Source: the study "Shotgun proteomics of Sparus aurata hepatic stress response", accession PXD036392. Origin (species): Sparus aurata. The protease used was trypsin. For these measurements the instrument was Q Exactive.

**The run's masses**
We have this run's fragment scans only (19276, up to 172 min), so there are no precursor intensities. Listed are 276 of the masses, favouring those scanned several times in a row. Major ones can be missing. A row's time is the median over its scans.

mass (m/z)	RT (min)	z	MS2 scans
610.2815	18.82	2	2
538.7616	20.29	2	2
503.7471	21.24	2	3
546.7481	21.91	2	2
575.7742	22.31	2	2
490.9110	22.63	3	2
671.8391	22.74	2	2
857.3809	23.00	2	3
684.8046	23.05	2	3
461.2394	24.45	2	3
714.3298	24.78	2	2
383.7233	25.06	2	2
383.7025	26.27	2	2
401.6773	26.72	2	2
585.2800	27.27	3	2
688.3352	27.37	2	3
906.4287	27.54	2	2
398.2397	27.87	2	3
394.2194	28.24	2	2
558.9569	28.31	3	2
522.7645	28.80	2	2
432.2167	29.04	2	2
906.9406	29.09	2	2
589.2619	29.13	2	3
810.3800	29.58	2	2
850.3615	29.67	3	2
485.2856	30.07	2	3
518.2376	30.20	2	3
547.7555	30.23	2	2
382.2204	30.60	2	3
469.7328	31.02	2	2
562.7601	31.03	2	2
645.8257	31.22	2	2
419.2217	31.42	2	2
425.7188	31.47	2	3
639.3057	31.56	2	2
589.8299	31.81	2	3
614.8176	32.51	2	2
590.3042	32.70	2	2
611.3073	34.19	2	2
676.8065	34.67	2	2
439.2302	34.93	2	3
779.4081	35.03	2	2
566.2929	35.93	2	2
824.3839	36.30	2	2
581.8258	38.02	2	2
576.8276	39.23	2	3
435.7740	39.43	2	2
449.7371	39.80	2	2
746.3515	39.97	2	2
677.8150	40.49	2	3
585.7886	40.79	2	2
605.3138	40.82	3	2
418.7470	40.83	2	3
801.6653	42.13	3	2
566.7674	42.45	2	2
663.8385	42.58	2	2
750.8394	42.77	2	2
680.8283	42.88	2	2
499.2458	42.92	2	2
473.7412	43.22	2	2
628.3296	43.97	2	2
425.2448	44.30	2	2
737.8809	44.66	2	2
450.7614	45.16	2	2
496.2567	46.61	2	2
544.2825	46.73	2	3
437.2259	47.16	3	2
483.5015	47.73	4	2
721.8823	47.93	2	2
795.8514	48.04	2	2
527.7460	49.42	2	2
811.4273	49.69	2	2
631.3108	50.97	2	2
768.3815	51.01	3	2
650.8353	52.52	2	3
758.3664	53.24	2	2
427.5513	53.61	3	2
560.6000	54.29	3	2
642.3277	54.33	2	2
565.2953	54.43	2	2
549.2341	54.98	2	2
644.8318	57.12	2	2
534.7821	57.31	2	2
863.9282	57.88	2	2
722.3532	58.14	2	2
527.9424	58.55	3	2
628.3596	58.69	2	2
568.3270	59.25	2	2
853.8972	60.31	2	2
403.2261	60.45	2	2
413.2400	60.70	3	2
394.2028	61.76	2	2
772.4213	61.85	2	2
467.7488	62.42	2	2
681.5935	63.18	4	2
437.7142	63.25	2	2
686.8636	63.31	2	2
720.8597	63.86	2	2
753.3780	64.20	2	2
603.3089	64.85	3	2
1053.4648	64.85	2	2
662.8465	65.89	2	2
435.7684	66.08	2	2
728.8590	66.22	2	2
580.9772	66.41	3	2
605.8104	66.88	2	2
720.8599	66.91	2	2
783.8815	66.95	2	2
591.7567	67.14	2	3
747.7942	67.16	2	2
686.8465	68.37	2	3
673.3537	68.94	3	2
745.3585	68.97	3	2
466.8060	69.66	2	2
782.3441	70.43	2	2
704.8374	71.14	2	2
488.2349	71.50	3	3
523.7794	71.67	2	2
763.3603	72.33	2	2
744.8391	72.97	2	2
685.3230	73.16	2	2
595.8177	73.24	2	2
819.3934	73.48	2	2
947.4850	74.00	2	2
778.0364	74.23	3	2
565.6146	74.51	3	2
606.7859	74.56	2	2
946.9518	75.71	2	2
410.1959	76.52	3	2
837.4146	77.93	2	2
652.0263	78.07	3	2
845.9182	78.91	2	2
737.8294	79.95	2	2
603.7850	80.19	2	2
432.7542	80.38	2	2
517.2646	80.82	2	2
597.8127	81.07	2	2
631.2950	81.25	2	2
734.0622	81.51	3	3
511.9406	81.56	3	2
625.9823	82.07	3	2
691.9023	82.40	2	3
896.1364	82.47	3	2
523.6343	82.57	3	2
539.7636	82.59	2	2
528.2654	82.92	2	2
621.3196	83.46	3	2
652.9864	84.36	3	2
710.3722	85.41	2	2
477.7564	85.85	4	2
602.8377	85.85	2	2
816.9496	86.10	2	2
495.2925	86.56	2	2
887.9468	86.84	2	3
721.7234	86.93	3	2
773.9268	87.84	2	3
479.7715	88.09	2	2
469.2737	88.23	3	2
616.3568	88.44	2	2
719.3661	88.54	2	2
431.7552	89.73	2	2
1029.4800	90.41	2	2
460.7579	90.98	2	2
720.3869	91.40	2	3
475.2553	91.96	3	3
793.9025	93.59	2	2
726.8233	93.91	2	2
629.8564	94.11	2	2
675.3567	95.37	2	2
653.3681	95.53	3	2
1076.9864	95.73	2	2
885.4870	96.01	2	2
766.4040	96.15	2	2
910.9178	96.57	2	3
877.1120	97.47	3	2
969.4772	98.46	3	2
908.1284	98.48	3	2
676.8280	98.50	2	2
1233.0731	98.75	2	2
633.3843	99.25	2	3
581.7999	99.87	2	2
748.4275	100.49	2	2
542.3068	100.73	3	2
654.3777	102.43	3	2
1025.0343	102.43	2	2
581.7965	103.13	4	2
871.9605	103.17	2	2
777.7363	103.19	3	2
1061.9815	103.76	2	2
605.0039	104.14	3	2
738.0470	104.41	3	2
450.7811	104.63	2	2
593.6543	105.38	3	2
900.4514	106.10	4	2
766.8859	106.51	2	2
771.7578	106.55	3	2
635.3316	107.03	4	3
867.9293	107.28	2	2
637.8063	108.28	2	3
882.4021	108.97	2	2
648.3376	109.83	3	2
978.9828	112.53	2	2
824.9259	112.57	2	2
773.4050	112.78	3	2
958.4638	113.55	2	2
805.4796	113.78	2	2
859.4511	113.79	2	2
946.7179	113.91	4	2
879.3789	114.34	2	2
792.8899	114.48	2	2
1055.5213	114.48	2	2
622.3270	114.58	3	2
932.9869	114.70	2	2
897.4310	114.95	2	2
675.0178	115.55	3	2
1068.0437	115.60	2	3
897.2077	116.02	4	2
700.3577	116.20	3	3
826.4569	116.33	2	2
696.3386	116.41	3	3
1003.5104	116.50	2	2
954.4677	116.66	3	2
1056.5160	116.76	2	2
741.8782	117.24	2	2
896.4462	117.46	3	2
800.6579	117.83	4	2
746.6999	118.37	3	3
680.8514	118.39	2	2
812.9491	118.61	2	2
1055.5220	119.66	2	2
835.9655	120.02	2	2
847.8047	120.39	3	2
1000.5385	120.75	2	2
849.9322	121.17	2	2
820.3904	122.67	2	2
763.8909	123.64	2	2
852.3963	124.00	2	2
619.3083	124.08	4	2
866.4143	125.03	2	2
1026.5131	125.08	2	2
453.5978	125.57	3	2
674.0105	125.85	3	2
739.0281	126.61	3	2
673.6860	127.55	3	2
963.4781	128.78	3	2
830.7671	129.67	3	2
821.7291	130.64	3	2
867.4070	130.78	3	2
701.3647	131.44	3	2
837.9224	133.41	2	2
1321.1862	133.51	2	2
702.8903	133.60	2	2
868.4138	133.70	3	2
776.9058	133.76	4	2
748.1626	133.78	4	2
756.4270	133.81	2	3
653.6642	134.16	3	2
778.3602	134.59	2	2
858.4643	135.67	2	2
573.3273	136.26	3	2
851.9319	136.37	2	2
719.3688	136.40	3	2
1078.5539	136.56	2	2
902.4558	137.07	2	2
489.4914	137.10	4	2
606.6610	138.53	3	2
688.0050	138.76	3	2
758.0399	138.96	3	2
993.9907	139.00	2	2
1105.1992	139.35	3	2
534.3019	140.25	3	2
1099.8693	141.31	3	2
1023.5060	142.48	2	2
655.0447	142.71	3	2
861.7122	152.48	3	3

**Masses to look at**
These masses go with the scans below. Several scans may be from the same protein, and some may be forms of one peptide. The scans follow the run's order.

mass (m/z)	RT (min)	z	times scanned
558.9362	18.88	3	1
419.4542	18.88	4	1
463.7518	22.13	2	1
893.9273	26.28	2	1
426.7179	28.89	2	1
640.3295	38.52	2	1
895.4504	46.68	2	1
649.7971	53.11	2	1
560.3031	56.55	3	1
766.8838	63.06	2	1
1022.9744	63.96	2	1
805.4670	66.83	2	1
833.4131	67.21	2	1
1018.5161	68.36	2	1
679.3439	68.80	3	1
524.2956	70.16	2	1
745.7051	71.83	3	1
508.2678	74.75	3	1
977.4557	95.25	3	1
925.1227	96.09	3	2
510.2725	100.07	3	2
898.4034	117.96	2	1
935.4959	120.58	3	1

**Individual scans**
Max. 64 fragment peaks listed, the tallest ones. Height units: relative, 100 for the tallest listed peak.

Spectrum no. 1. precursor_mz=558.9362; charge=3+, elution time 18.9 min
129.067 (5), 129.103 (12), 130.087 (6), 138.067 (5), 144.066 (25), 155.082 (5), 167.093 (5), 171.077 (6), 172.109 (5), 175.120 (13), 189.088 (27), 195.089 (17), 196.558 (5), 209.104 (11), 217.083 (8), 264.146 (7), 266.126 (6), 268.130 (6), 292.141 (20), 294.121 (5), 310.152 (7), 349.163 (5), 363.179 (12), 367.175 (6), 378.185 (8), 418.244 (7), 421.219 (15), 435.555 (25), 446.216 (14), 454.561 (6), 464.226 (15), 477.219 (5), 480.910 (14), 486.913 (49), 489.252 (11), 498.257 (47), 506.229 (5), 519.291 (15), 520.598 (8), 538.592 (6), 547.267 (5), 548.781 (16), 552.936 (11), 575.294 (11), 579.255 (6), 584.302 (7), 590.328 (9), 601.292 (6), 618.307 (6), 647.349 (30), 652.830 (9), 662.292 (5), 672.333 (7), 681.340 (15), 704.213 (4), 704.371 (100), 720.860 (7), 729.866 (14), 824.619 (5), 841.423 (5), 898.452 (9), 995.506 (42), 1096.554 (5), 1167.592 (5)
Leading candidate: DTPGHATPGHGGATGSVR, 99%
Source protein: Splicing factor 3B subunit 1 (SF3B1, A0A671YK81)
Peak identities:
m/z 175.120: y1
m/z 418.244: y4
m/z 519.291: y5
m/z 590.328: y6
m/z 647.349: y7
m/z 704.371: y8
m/z 841.423: y9
m/z 421.219: y9 2+
m/z 898.452: y10
m/z 995.506: y11
m/z 498.257: y11 2+
m/z 1096.554: y12
m/z 548.781: y12 2+
m/z 1167.592: y13
m/z 584.302: y13 2+
m/z 652.830: y14 2+
m/z 681.340: y15 2+
m/z 454.561: y15 3+
m/z 729.866: y16 2+
m/z 486.913: y16 3+
m/z 520.598: y17 3+
m/z 217.083: b2
m/z 579.255: b6
m/z 172.109: y3-H2O 2+
m/z 489.252: y11-H2O 2+
m/z 575.294: y13-H2O 2+
m/z 672.333: y15-H2O 2+
m/z 720.860: y16-H2O 2+
m/z 662.292: b7-H2O
m/z 477.219: b10-H2O 2+
m/z 189.088: a2
m/z 552.936: parent-H2O 3+
m/z 129.067: internal GA
m/z 155.082: internal PG
m/z 167.093: internal GH-CO
m/z 195.089: internal GH
m/z 209.104: internal HA
m/z 266.126: internal GHA
m/z 292.141: internal PGH
m/z 310.152: internal HAT
m/z 349.163: internal PGHG
m/z 363.179: internal PGHA
m/z 367.175: internal GHAT
m/z 464.226: internal PGHAT

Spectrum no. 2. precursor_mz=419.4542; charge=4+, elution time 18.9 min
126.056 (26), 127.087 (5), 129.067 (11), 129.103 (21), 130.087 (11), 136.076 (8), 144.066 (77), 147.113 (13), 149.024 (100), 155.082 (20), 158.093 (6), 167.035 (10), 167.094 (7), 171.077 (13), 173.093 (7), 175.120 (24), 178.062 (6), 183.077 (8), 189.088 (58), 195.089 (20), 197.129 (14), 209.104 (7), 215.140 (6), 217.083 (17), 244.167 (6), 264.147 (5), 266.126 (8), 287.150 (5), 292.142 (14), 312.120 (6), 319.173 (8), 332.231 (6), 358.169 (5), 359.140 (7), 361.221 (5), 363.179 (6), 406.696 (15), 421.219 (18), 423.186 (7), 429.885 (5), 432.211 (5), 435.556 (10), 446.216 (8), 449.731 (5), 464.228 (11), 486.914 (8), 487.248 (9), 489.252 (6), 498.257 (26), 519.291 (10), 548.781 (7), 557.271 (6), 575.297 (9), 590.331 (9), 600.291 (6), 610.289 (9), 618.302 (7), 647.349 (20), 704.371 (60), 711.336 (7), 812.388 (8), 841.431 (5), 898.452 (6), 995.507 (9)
Same neutral mass as scan 1, at another charge and at about the same time. Recurring here: that scan's y8, y9, y9 2+, y10, y11, y11 2+, y12 2+ and y16 3+.
Leading candidate: DTPGHATPGHGGATGSVR, 99%
Source protein: Splicing factor 3B subunit 1 (SF3B1, A0A671YK81)
Peak identities:
m/z 175.120: y1
m/z 361.221: y3
m/z 519.291: y5
m/z 590.331: y6
m/z 647.349: y7
m/z 704.371: y8
m/z 841.431: y9
m/z 421.219: y9 2+
m/z 898.452: y10
m/z 449.731: y10 2+
m/z 995.507: y11
m/z 498.257: y11 2+
m/z 548.781: y12 2+
m/z 435.556: y14 3+
m/z 486.914: y16 3+
m/z 217.083: b2
m/z 158.093: y1-NH3
m/z 489.252: y11-H2O 2+
m/z 575.297: y13-H2O 2+
m/z 189.088: a2
m/z 266.126: internal GHA
m/z 292.142: internal PGH
m/z 363.179: internal PGHA
m/z 464.228: internal PGHAT
m/z 487.248: y16 3+ isotope

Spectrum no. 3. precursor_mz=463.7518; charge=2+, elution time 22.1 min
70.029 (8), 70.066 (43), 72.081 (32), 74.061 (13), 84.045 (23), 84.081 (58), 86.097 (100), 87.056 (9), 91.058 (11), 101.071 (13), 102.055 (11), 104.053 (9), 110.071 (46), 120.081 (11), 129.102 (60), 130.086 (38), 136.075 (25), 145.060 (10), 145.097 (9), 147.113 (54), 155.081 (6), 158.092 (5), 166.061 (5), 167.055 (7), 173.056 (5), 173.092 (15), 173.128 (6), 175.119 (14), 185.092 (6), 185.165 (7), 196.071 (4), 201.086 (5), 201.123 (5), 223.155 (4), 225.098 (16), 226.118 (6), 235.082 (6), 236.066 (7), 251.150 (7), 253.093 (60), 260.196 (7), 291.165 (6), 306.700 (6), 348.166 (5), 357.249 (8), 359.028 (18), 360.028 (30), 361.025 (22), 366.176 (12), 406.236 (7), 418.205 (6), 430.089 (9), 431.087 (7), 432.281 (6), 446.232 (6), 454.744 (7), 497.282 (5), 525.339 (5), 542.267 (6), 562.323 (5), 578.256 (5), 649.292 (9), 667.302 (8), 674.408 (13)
Leading candidate: DHLETAIK, 99%
Source protein: Regulator of microtubule dynamics protein 1 (rmdn1, A0A671Z1W6)
Peak identities:
m/z 147.113: y1
m/z 260.196: y2
m/z 432.281: y4
m/z 674.408: y6
m/z 406.236: y7 2+
m/z 253.093: b2
m/z 366.176: b3
m/z 667.302: b6
m/z 129.102: y1-H2O
m/z 130.086: y1-NH3
m/z 235.082: b2-H2O
m/z 348.166: b3-H2O
m/z 578.256: b5-H2O
m/z 649.292: b6-H2O
m/z 225.098: a2
m/z 454.744: parent-H2O 2+
m/z 145.097: internal TA-CO
m/z 155.081: internal TA-H2O
m/z 173.092: internal TA
m/z 223.155: internal HL-CO
m/z 251.150: internal HL
m/z 74.061: T immonium
m/z 84.045: E-H2O immonium
m/z 84.081: K-NH3 immonium
m/z 86.097: L/I immonium
m/z 102.055: E immonium
m/z 110.071: H immonium

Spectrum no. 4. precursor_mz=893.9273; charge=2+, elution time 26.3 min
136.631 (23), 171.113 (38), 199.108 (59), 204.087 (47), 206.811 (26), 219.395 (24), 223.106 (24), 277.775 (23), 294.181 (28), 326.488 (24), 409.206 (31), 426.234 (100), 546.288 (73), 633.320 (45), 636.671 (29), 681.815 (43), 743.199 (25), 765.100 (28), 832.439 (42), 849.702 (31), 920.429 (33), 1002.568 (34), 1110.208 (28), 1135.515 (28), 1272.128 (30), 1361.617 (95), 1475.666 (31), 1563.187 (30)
Leading candidate: TPINPESQSAESPQSSK, 90%
Source protein: Poly [ADP-ribose] polymerase (parp4, A0A671Z2W0)
Peak identities:
m/z 546.288: y5
m/z 633.320: y6
m/z 920.429: y9
m/z 1135.515: y11
m/z 1361.617: y13
m/z 1475.666: y14
m/z 199.108: b2
m/z 426.234: b4
m/z 294.181: b3-H2O
m/z 409.206: b4-NH3
m/z 171.113: a2

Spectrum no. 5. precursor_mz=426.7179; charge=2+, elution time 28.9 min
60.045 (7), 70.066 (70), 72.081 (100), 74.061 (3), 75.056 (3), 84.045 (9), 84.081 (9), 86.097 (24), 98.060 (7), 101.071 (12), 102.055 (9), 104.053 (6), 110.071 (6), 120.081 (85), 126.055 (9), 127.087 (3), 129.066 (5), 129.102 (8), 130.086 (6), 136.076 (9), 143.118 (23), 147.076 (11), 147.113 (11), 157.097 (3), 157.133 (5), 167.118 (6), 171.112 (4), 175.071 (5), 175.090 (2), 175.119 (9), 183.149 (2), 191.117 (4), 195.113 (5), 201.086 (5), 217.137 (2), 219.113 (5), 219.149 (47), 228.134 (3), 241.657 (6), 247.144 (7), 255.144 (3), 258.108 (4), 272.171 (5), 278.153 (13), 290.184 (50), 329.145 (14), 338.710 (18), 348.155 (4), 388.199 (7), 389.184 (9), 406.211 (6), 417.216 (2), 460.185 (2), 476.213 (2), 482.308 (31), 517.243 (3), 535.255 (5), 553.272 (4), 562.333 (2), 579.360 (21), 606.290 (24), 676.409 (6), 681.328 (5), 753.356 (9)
Leading candidate: VFAEQMK, 99%
Source protein: Aldehyde dehydrogenase 1 family member L1 (ALDH1L1, A0A671UEE5)
Peak identities:
m/z 147.113: y1
m/z 278.153: y2
m/z 406.211: y3
m/z 535.255: y4
m/z 606.290: y5
m/z 753.356: y6
m/z 247.144: b2
m/z 129.102: y1-H2O
m/z 130.086: y1-NH3
m/z 388.199: y3-H2O
m/z 389.184: y3-NH3
m/z 517.243: y4-H2O
m/z 219.149: a2
m/z 290.184: a3
m/z 191.117: internal FA-CO
m/z 201.086: internal AE
m/z 219.113: internal FA
m/z 258.108: internal EQ
m/z 329.145: internal AEQ
m/z 348.155: internal FAE
m/z 460.185: internal AEQM
m/z 476.213: internal FAEQ
m/z 72.081: V immonium
m/z 84.045: E-H2O immonium
m/z 84.081: K-NH3 immonium
m/z 101.071: Q immonium
m/z 102.055: E immonium
m/z 104.053: M immonium
m/z 120.081: F immonium

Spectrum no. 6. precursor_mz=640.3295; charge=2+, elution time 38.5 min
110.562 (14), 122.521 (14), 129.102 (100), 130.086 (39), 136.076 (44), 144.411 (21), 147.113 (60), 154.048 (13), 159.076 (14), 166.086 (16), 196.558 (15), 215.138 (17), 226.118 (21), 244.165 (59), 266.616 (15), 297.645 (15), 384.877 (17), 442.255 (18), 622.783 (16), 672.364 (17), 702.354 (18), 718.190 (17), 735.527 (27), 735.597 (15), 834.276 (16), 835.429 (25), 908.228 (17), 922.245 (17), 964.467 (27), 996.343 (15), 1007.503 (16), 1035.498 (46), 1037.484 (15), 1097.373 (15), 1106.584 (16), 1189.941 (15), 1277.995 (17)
Leading candidate: no reliable match

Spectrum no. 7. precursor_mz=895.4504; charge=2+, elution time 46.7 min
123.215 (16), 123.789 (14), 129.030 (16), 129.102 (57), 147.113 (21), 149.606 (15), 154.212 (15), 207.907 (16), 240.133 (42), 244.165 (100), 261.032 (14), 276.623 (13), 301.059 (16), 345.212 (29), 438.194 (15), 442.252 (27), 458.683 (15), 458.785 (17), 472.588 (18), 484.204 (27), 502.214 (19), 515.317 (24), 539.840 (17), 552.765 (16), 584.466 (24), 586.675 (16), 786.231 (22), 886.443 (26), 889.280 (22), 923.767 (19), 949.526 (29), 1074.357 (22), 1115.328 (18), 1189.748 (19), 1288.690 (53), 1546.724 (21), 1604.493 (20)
Leading candidate: EKEDPQNGTYIGLTPK, 90%
Source protein: Lysosome membrane protein 2-like (LOC115592573, A0A671V3F1)
Peak identities:
m/z 147.113: y1
m/z 244.165: y2
m/z 345.212: y3
m/z 515.317: y5
m/z 949.526: y9
m/z 1288.690: y12
m/z 502.214: b4
m/z 1546.724: b14
m/z 129.102: y1-H2O
m/z 240.133: b2-H2O
m/z 484.204: b4-H2O
m/z 886.443: parent-H2O 2+

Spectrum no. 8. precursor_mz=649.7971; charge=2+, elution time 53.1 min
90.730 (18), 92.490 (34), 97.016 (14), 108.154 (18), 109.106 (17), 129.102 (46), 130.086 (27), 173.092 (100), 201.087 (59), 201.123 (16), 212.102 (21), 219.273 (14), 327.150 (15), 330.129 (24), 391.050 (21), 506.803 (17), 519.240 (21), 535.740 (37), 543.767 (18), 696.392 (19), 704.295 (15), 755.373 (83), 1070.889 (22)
Leading candidate: AEEVDPNFYSK, 90%
Source protein: Regulator of microtubule dynamics protein 1 (rmdn1, A0A671Z1W6)
Peak identities:
m/z 755.373: y6
m/z 201.087: b2
m/z 330.129: b3
m/z 129.102: y1-H2O
m/z 130.086: y1-NH3
m/z 173.092: a2
m/z 212.102: internal PN

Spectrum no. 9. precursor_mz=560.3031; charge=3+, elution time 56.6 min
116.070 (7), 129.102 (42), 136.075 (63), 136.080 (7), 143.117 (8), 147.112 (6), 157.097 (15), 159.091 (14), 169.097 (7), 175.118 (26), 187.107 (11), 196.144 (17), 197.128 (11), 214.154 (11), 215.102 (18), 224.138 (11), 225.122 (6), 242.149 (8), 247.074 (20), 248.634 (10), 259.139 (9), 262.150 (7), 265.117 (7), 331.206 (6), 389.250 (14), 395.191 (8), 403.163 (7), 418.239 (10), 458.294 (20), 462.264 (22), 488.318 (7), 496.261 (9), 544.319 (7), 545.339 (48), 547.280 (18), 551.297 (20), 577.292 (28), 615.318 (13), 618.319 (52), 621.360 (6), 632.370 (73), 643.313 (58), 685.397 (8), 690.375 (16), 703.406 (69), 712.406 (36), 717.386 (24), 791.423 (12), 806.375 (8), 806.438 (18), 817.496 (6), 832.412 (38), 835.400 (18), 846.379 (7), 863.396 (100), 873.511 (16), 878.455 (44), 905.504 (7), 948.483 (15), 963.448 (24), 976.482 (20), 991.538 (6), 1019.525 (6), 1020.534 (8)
Leading candidate: RANATEYGLASGVITR, 99%
Source protein: Aldehyde dehydrogenase 1 family member L1 (ALDH1L1, A0A671UEE5)
Peak identities:
m/z 175.118: y1
m/z 389.250: y3
m/z 488.318: y4
m/z 545.339: y5
m/z 632.370: y6
m/z 703.406: y7
m/z 873.511: y9
m/z 643.313: b6
m/z 806.375: b7
m/z 863.396: b8
m/z 976.482: b9
m/z 259.139: y2-NH3
m/z 685.397: y7-H2O
m/z 496.261: b5-H2O
m/z 248.634: b5-H2O 2+
m/z 846.379: b8-NH3
m/z 615.318: a6
m/z 835.400: a8
m/z 948.483: a9
m/z 129.102: internal GV-CO
m/z 157.097: internal GV
m/z 242.149: internal GLA
m/z 136.075: Y immonium

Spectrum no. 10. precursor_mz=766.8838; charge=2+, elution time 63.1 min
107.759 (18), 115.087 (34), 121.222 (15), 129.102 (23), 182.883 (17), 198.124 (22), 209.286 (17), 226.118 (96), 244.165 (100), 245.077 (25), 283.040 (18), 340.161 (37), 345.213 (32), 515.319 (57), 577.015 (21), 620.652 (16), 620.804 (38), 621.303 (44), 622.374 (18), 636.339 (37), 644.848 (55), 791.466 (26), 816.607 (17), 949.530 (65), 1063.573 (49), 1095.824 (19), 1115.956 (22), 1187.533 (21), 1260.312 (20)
Relative to scan 7, the neutral mass is about 257.13 Da lighter. The peaks in common include that scan's y2, y3, y5 and y9. Moved by the same mass: that scan's b4 to 245.077 (b2 here).
Leading candidate: EDPQNGTYIGLTPK, 99%
Source protein: Lysosome membrane protein 2-like (LOC115592573, A0A671V3F1)
Peak identities:
m/z 244.165: y2
m/z 345.213: y3
m/z 515.319: y5
m/z 791.466: y7
m/z 949.530: y9
m/z 1063.573: y10
m/z 644.848: y12 2+
m/z 245.077: b2
m/z 129.102: y1-H2O
m/z 636.339: y12-NH3 2+
m/z 198.124: internal PQ-CO
m/z 226.118: internal PQ
m/z 340.161: internal PQN

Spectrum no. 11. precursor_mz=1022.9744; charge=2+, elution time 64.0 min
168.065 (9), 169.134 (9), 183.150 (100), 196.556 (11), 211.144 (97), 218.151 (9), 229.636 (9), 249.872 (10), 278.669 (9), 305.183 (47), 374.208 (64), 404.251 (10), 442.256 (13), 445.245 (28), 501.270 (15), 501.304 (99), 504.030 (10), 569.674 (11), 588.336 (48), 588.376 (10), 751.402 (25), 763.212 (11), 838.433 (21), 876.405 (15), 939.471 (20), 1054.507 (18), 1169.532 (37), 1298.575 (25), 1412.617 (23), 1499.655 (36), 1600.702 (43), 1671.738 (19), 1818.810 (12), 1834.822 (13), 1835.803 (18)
Leading candidate: PLYATSNEDDTSYSPVSAK, 99%
Source protein: Lysosome membrane protein 2-like (LOC115592573, A0A671V3F1)
Peak identities:
m/z 218.151: y2
m/z 305.183: y3
m/z 404.251: y4
m/z 501.304: y5
m/z 588.336: y6
m/z 751.402: y7
m/z 838.433: y8
m/z 939.471: y9
m/z 1054.507: y10
m/z 1169.532: y11
m/z 1298.575: y12
m/z 1412.617: y13
m/z 1499.655: y14
m/z 1600.702: y15
m/z 1671.738: y16
m/z 211.144: b2
m/z 374.208: b3
m/z 445.245: b4
m/z 876.405: b8
m/z 183.150: a2

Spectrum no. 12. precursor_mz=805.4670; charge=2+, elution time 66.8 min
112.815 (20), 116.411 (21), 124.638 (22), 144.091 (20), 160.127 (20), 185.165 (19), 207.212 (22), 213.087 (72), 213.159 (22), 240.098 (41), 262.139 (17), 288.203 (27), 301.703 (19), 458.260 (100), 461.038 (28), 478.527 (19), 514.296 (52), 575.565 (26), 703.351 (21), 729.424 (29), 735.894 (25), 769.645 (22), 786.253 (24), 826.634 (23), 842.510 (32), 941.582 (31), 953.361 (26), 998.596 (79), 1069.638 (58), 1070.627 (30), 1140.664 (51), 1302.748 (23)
Leading candidate: VLEQAAGVLSKPELR, 99%
Source protein: Saccharopine dehydrogenase-like oxidoreductase (SCCPDH, A0A671UW85)
Peak identities:
m/z 288.203: y2
m/z 514.296: y4
m/z 729.424: y6
m/z 842.510: y7
m/z 941.582: y8
m/z 998.596: y9
m/z 1069.638: y10
m/z 1140.664: y11
m/z 213.159: b2
m/z 185.165: a2

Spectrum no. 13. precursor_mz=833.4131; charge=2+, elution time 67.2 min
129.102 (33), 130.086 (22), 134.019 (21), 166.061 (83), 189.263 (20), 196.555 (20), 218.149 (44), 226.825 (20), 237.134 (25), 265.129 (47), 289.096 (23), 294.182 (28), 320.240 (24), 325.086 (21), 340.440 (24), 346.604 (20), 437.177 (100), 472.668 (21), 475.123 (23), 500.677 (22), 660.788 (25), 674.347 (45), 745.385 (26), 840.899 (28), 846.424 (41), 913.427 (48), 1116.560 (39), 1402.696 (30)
Leading candidate: [+27.9949]-HVGDLGNVTAGADNVAK, 85%; or something else, 15%
Source protein: Superoxide dismutase [Cu-Zn] (Cu-Zn-SOD, M9NZV8)
Peak identities:
m/z 218.149: y2
m/z 674.347: y7
m/z 745.385: y8
m/z 846.424: y9
m/z 1116.560: y12
m/z 166.061: b1
m/z 265.129: b2
m/z 437.177: b4
m/z 129.102: y1-H2O
m/z 130.086: y1-NH3
m/z 237.134: a2

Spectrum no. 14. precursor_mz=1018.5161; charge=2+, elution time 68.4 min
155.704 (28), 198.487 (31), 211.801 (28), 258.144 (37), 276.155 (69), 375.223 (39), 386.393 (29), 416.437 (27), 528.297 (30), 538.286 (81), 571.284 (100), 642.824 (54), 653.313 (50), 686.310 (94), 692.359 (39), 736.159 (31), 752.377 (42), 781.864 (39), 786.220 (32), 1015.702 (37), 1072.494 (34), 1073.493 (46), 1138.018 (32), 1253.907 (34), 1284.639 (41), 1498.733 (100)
Leading candidate: LRGEDDKEELVVDYVEK, 99%
Source protein: Aldehyde dehydrogenase 1 family member L1 (ALDH1L1, A0A671UEE5)
Peak identities:
m/z 276.155: y2
m/z 375.223: y3
m/z 538.286: y4
m/z 653.313: y5
m/z 752.377: y6
m/z 571.284: b5
m/z 686.310: b6
m/z 1072.494: b9
m/z 1284.639: b11
m/z 642.824: b11 2+
m/z 692.359: b12 2+
m/z 1498.733: b13
m/z 258.144: y2-H2O
m/z 1073.493: b9 isotope

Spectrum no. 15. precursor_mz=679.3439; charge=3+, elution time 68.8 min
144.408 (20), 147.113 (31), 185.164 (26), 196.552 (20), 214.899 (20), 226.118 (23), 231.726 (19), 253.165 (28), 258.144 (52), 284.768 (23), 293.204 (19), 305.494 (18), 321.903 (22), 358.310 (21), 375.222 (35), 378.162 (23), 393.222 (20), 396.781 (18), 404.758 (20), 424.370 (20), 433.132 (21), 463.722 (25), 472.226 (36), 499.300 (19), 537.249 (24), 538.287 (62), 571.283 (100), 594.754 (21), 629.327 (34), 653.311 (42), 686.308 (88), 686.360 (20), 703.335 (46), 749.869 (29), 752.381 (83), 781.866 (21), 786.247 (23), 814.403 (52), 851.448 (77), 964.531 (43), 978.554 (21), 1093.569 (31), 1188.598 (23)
The same neutral mass as scan 14, at another charge and at about the same time. Recurring here: scan 14's b5, b6, y3, y4, y5 and y6.
Leading candidate: LRGEDDKEELVVDYVEK, 99%
Source protein: Aldehyde dehydrogenase 1 family member L1 (ALDH1L1, A0A671UEE5)
Peak identities:
m/z 147.113: y1
m/z 375.222: y3
m/z 538.287: y4
m/z 653.311: y5
m/z 752.381: y6
m/z 851.448: y7
m/z 964.531: y8
m/z 1093.569: y9
m/z 571.283: b5
m/z 686.308: b6
m/z 814.403: b7
m/z 472.226: b8 2+
m/z 749.869: b13 2+
m/z 258.144: y2-H2O
m/z 253.165: b2-NH3
m/z 378.162: internal VDY

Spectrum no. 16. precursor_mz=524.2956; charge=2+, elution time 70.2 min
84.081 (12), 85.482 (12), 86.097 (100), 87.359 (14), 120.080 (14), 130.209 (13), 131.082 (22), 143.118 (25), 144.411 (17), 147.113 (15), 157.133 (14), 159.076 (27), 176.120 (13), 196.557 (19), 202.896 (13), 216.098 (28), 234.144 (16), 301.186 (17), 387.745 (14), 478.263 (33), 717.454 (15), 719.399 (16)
Leading candidate: SAGIIGAPFSK, 99%
Source protein: Arginase (ARG1, A0A671WQ21)
Peak identities:
m/z 147.113: y1
m/z 234.144: y2
m/z 478.263: y4
m/z 719.399: y7
m/z 159.076: b2
m/z 216.098: b3
m/z 131.082: a2
m/z 84.081: K-NH3 immonium
m/z 86.097: L/I immonium
m/z 120.080: F immonium

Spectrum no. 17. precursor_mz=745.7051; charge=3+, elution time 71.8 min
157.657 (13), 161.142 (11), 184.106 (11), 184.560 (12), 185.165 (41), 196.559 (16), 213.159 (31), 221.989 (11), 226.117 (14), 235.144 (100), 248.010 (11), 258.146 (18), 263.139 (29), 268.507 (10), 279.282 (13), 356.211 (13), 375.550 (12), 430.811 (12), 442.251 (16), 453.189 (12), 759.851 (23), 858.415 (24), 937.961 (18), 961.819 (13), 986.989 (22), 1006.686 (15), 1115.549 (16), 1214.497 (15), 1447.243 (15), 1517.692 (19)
Leading candidate: YVVGSVLSEGEEKPDEELQK, 60%; or something else, 40%
Source protein: Testis expressed 264, ER-phagy receptor a (TEX264, A0A671UEX4), if the peptide is right
Peak identities:
m/z 858.415: y7
m/z 1115.549: y9
m/z 1517.692: y13
m/z 986.989: y18 2+
m/z 263.139: b2
m/z 258.146: y2-NH3
m/z 235.144: a2

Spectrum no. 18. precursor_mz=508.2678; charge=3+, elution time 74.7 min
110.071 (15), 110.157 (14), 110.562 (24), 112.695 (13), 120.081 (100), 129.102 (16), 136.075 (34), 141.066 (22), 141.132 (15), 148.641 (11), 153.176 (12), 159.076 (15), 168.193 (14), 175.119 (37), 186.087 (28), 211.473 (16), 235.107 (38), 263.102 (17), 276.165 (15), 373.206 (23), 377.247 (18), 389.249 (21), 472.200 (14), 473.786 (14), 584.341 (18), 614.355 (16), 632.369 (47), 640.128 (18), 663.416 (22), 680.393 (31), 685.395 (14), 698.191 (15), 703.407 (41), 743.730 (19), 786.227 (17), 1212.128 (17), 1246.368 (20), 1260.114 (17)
Relative to scan 9, this peptide measures about 156.11 Da lighter. The peaks in common include that scan's y1, y3, y6 and y7.
Leading candidate: ANATEYGLASGVITR, 90%
Source protein: Aldehyde dehydrogenase 1 family member L1 (ALDH1L1, A0A671UEE5)
Peak identities:
m/z 175.119: y1
m/z 276.165: y2
m/z 389.249: y3
m/z 632.369: y6
m/z 703.407: y7
m/z 186.087: b2
m/z 614.355: y6-H2O
m/z 685.395: y7-H2O
m/z 136.075: Y immonium

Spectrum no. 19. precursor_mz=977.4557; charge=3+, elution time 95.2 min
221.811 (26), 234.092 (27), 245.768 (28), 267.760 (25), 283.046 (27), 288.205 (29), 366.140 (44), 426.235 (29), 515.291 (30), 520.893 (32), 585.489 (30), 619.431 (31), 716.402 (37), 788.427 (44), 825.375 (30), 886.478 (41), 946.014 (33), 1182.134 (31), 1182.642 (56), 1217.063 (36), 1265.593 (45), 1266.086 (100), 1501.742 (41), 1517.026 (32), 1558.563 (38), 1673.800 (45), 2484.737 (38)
Leading candidate: AGGTNPDTDAEVETAGWGSLDNLGSRPDK, 60%; or something else, 40%
Source protein: trypsin (cfd, A0A671XUH9), if the peptide is right
Peak identities:
m/z 515.291: y4
m/z 886.478: y8
m/z 1501.742: y14
m/z 1673.800: y16
m/z 1217.063: y23 2+
m/z 1265.593: y24 2+
m/z 1266.086: y24 2+ isotope

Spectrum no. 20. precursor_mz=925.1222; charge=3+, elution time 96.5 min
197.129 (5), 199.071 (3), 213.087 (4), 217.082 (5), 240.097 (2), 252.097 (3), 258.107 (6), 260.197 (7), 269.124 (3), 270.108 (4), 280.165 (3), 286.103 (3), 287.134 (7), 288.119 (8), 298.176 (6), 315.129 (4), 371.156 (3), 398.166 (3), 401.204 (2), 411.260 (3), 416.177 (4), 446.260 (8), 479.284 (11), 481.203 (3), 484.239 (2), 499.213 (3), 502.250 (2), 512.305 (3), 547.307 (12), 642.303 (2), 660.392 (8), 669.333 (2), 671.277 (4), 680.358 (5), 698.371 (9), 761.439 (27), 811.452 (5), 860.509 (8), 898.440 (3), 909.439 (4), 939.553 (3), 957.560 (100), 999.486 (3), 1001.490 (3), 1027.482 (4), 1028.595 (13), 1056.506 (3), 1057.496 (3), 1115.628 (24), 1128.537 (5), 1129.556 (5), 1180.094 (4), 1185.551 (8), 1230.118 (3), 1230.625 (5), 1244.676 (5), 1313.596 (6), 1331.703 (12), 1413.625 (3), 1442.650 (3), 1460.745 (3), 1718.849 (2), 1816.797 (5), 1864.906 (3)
Leading candidate: GAGETTGVVHFEQESESAPVTLTGEIK, 98%
Source protein: Superoxide dismutase [Cu-Zn] (Cu-Zn-SOD, M9NZV8)
Peak identities:
m/z 260.197: y2
m/z 446.260: y4
m/z 547.307: y5
m/z 660.392: y6
m/z 761.439: y7
m/z 860.509: y8
m/z 957.560: y9
m/z 479.284: y9 2+
m/z 1028.595: y10
m/z 1115.628: y11
m/z 1244.676: y12
m/z 1331.703: y13
m/z 1460.745: y14
m/z 1864.906: y17
m/z 1001.490: y18 2+
m/z 1230.118: y23 2+
m/z 315.129: b4
m/z 416.177: b5
m/z 909.439: b10
m/z 1056.506: b11
m/z 1185.551: b12
m/z 1442.650: b14
m/z 1816.797: b18
m/z 939.553: y9-H2O
m/z 398.166: b5-H2O
m/z 499.213: b6-H2O
m/z 287.134: a4
m/z 197.129: internal PV
m/z 199.071: internal ES-H2O
m/z 217.082: internal ES
m/z 240.097: internal EQ-H2O
m/z 258.107: internal EQ
m/z 270.108: internal GET-H2O
m/z 280.165: internal PVT-H2O
m/z 288.119: internal GET
m/z 298.176: internal PVT
m/z 401.204: internal LTGE
m/z 411.260: internal PVTL
m/z 512.305: internal PVTLT
m/z 1230.625: y23 2+ isotope

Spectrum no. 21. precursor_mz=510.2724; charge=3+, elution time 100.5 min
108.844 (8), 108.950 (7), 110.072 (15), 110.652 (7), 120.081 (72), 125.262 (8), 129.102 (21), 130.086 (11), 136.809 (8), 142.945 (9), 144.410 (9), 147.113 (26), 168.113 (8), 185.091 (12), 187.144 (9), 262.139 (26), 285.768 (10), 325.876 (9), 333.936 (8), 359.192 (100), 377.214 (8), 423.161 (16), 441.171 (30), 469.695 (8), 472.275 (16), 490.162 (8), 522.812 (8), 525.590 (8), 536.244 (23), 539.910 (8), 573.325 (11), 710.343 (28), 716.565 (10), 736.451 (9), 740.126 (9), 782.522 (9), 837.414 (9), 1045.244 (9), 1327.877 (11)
Leading candidate: DSHTIVGVFTIPDK, 99%
Source protein: Aldehyde dehydrogenase 1 family member L1 (ALDH1L1, A0A671UEE5)
Peak identities:
m/z 147.113: y1
m/z 262.139: y2
m/z 359.192: y3
m/z 472.275: y4
m/z 573.325: y5
m/z 441.171: b4
m/z 710.343: b7
m/z 129.102: y1-H2O
m/z 130.086: y1-NH3
m/z 423.161: b4-H2O
m/z 536.244: b5-H2O
m/z 110.072: H immonium
m/z 120.081: F immonium

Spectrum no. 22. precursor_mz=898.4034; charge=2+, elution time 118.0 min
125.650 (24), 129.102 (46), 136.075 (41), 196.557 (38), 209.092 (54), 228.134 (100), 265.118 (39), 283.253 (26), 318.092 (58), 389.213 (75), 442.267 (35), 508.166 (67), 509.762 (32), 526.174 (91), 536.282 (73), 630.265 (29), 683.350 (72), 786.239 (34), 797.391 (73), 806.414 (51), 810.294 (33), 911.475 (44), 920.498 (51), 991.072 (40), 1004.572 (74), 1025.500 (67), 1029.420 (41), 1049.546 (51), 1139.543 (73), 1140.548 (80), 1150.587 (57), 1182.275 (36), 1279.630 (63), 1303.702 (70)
Leading candidate: EPSDDLNDLNFFNQK, 90%
Source protein: Eukaryotic translation initiation factor 2 subunit 2 (EIF2S2, A0A671VTR2)
Peak identities:
m/z 389.213: y3
m/z 536.282: y4
m/z 683.350: y5
m/z 797.391: y6
m/z 1025.500: y8
m/z 1139.543: y9
m/z 129.102: y1-H2O
m/z 209.092: b2-H2O
m/z 526.174: b5-H2O
m/z 318.092: internal SDD
m/z 1140.548: y9 isotope

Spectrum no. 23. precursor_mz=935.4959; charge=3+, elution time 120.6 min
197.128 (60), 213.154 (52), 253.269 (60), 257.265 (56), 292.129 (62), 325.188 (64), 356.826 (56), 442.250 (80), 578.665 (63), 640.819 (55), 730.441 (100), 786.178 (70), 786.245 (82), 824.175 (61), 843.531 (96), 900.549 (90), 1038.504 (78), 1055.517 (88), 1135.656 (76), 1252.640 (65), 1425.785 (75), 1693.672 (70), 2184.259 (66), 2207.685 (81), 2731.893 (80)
Leading candidate: FLVEEHQATPVQYGAYAGIGGIGSVIK, 60%; or something else, 40%
Source protein: Saccharopine dehydrogenase-like oxidoreductase (SCCPDH, A0A671UW85), if the peptide is right
Peak identities:
m/z 730.441: y8
m/z 843.531: y9
m/z 900.549: y10
m/z 1425.785: y15
m/z 1055.517: b9
m/z 1038.504: b9-NH3
m/z 292.129: internal YGA
m/z 325.188: internal PVQ

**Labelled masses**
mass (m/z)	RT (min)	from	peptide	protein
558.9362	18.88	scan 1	DTPGHATPGHGGATGSVR	SF3B1
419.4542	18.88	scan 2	DTPGHATPGHGGATGSVR	SF3B1
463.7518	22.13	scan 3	DHLETAIK	rmdn1
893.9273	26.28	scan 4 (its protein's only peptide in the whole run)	TPINPESQSAESPQSSK	parp4 (rests on one peptide)
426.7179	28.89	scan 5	VFAEQMK	ALDH1L1
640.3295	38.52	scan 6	not assigned	-
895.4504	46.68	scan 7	EKEDPQNGTYIGLTPK	Lysosome membrane protein 2-like (A0A671V3F1)
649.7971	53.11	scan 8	AEEVDPNFYSK	rmdn1
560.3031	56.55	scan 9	RANATEYGLASGVITR	ALDH1L1
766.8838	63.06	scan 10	EDPQNGTYIGLTPK	Lysosome membrane protein 2-like (A0A671V3F1)
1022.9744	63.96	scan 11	PLYATSNEDDTSYSPVSAK	Lysosome membrane protein 2-like (A0A671V3F1)
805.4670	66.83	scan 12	VLEQAAGVLSKPELR	SCCPDH
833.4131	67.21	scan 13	[+27.9949]-HVGDLGNVTAGADNVAK	Cu-Zn-SOD
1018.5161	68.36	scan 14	LRGEDDKEELVVDYVEK	ALDH1L1
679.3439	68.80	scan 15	LRGEDDKEELVVDYVEK	ALDH1L1
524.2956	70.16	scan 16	SAGIIGAPFSK	ARG1
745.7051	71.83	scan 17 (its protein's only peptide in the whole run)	YVVGSVLSEGEEKPDEELQK (uncertain)	TEX264, if the peptide is right (rests on one peptide)
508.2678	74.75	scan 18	ANATEYGLASGVITR	ALDH1L1
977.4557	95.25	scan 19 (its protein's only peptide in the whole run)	AGGTNPDTDAEVETAGWGSLDNLGSRPDK (uncertain)	cfd, if the peptide is right (rests on one peptide)
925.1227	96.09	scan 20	GAGETTGVVHFEQESESAPVTLTGEIK	Cu-Zn-SOD
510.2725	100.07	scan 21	DSHTIVGVFTIPDK	ALDH1L1
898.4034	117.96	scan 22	EPSDDLNDLNFFNQK	EIF2S2
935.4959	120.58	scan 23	FLVEEHQATPVQYGAYAGIGGIGSVIK (uncertain)	SCCPDH, if the peptide is right

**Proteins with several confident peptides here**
- Scans 3 and 8: 2 peptides of Regulator of microtubule dynamics protein 1 (rmdn1, A0A671Z1W6). These scans cover residues 185-192 and 244-254 of its 311 residues.
- Scans 5, 9, 14, 15, 18 and 21: 5 peptides of Aldehyde dehydrogenase 1 family member L1 (ALDH1L1, A0A671UEE5). These scans cover residues 42-55, 342-348, 443-459 and 874-889 of its 950 residues.
- Scans 7, 10 and 11: 3 peptides of Lysosome membrane protein 2-like (LOC115592573, A0A671V3F1). These scans cover residues 480-514 of its 519 residues.
- Scans 13 and 20: 2 peptides of Superoxide dismutase [Cu-Zn] (Cu-Zn-SOD, M9NZV8). These scans cover residues 11-37 and 81-97 of its 154 residues.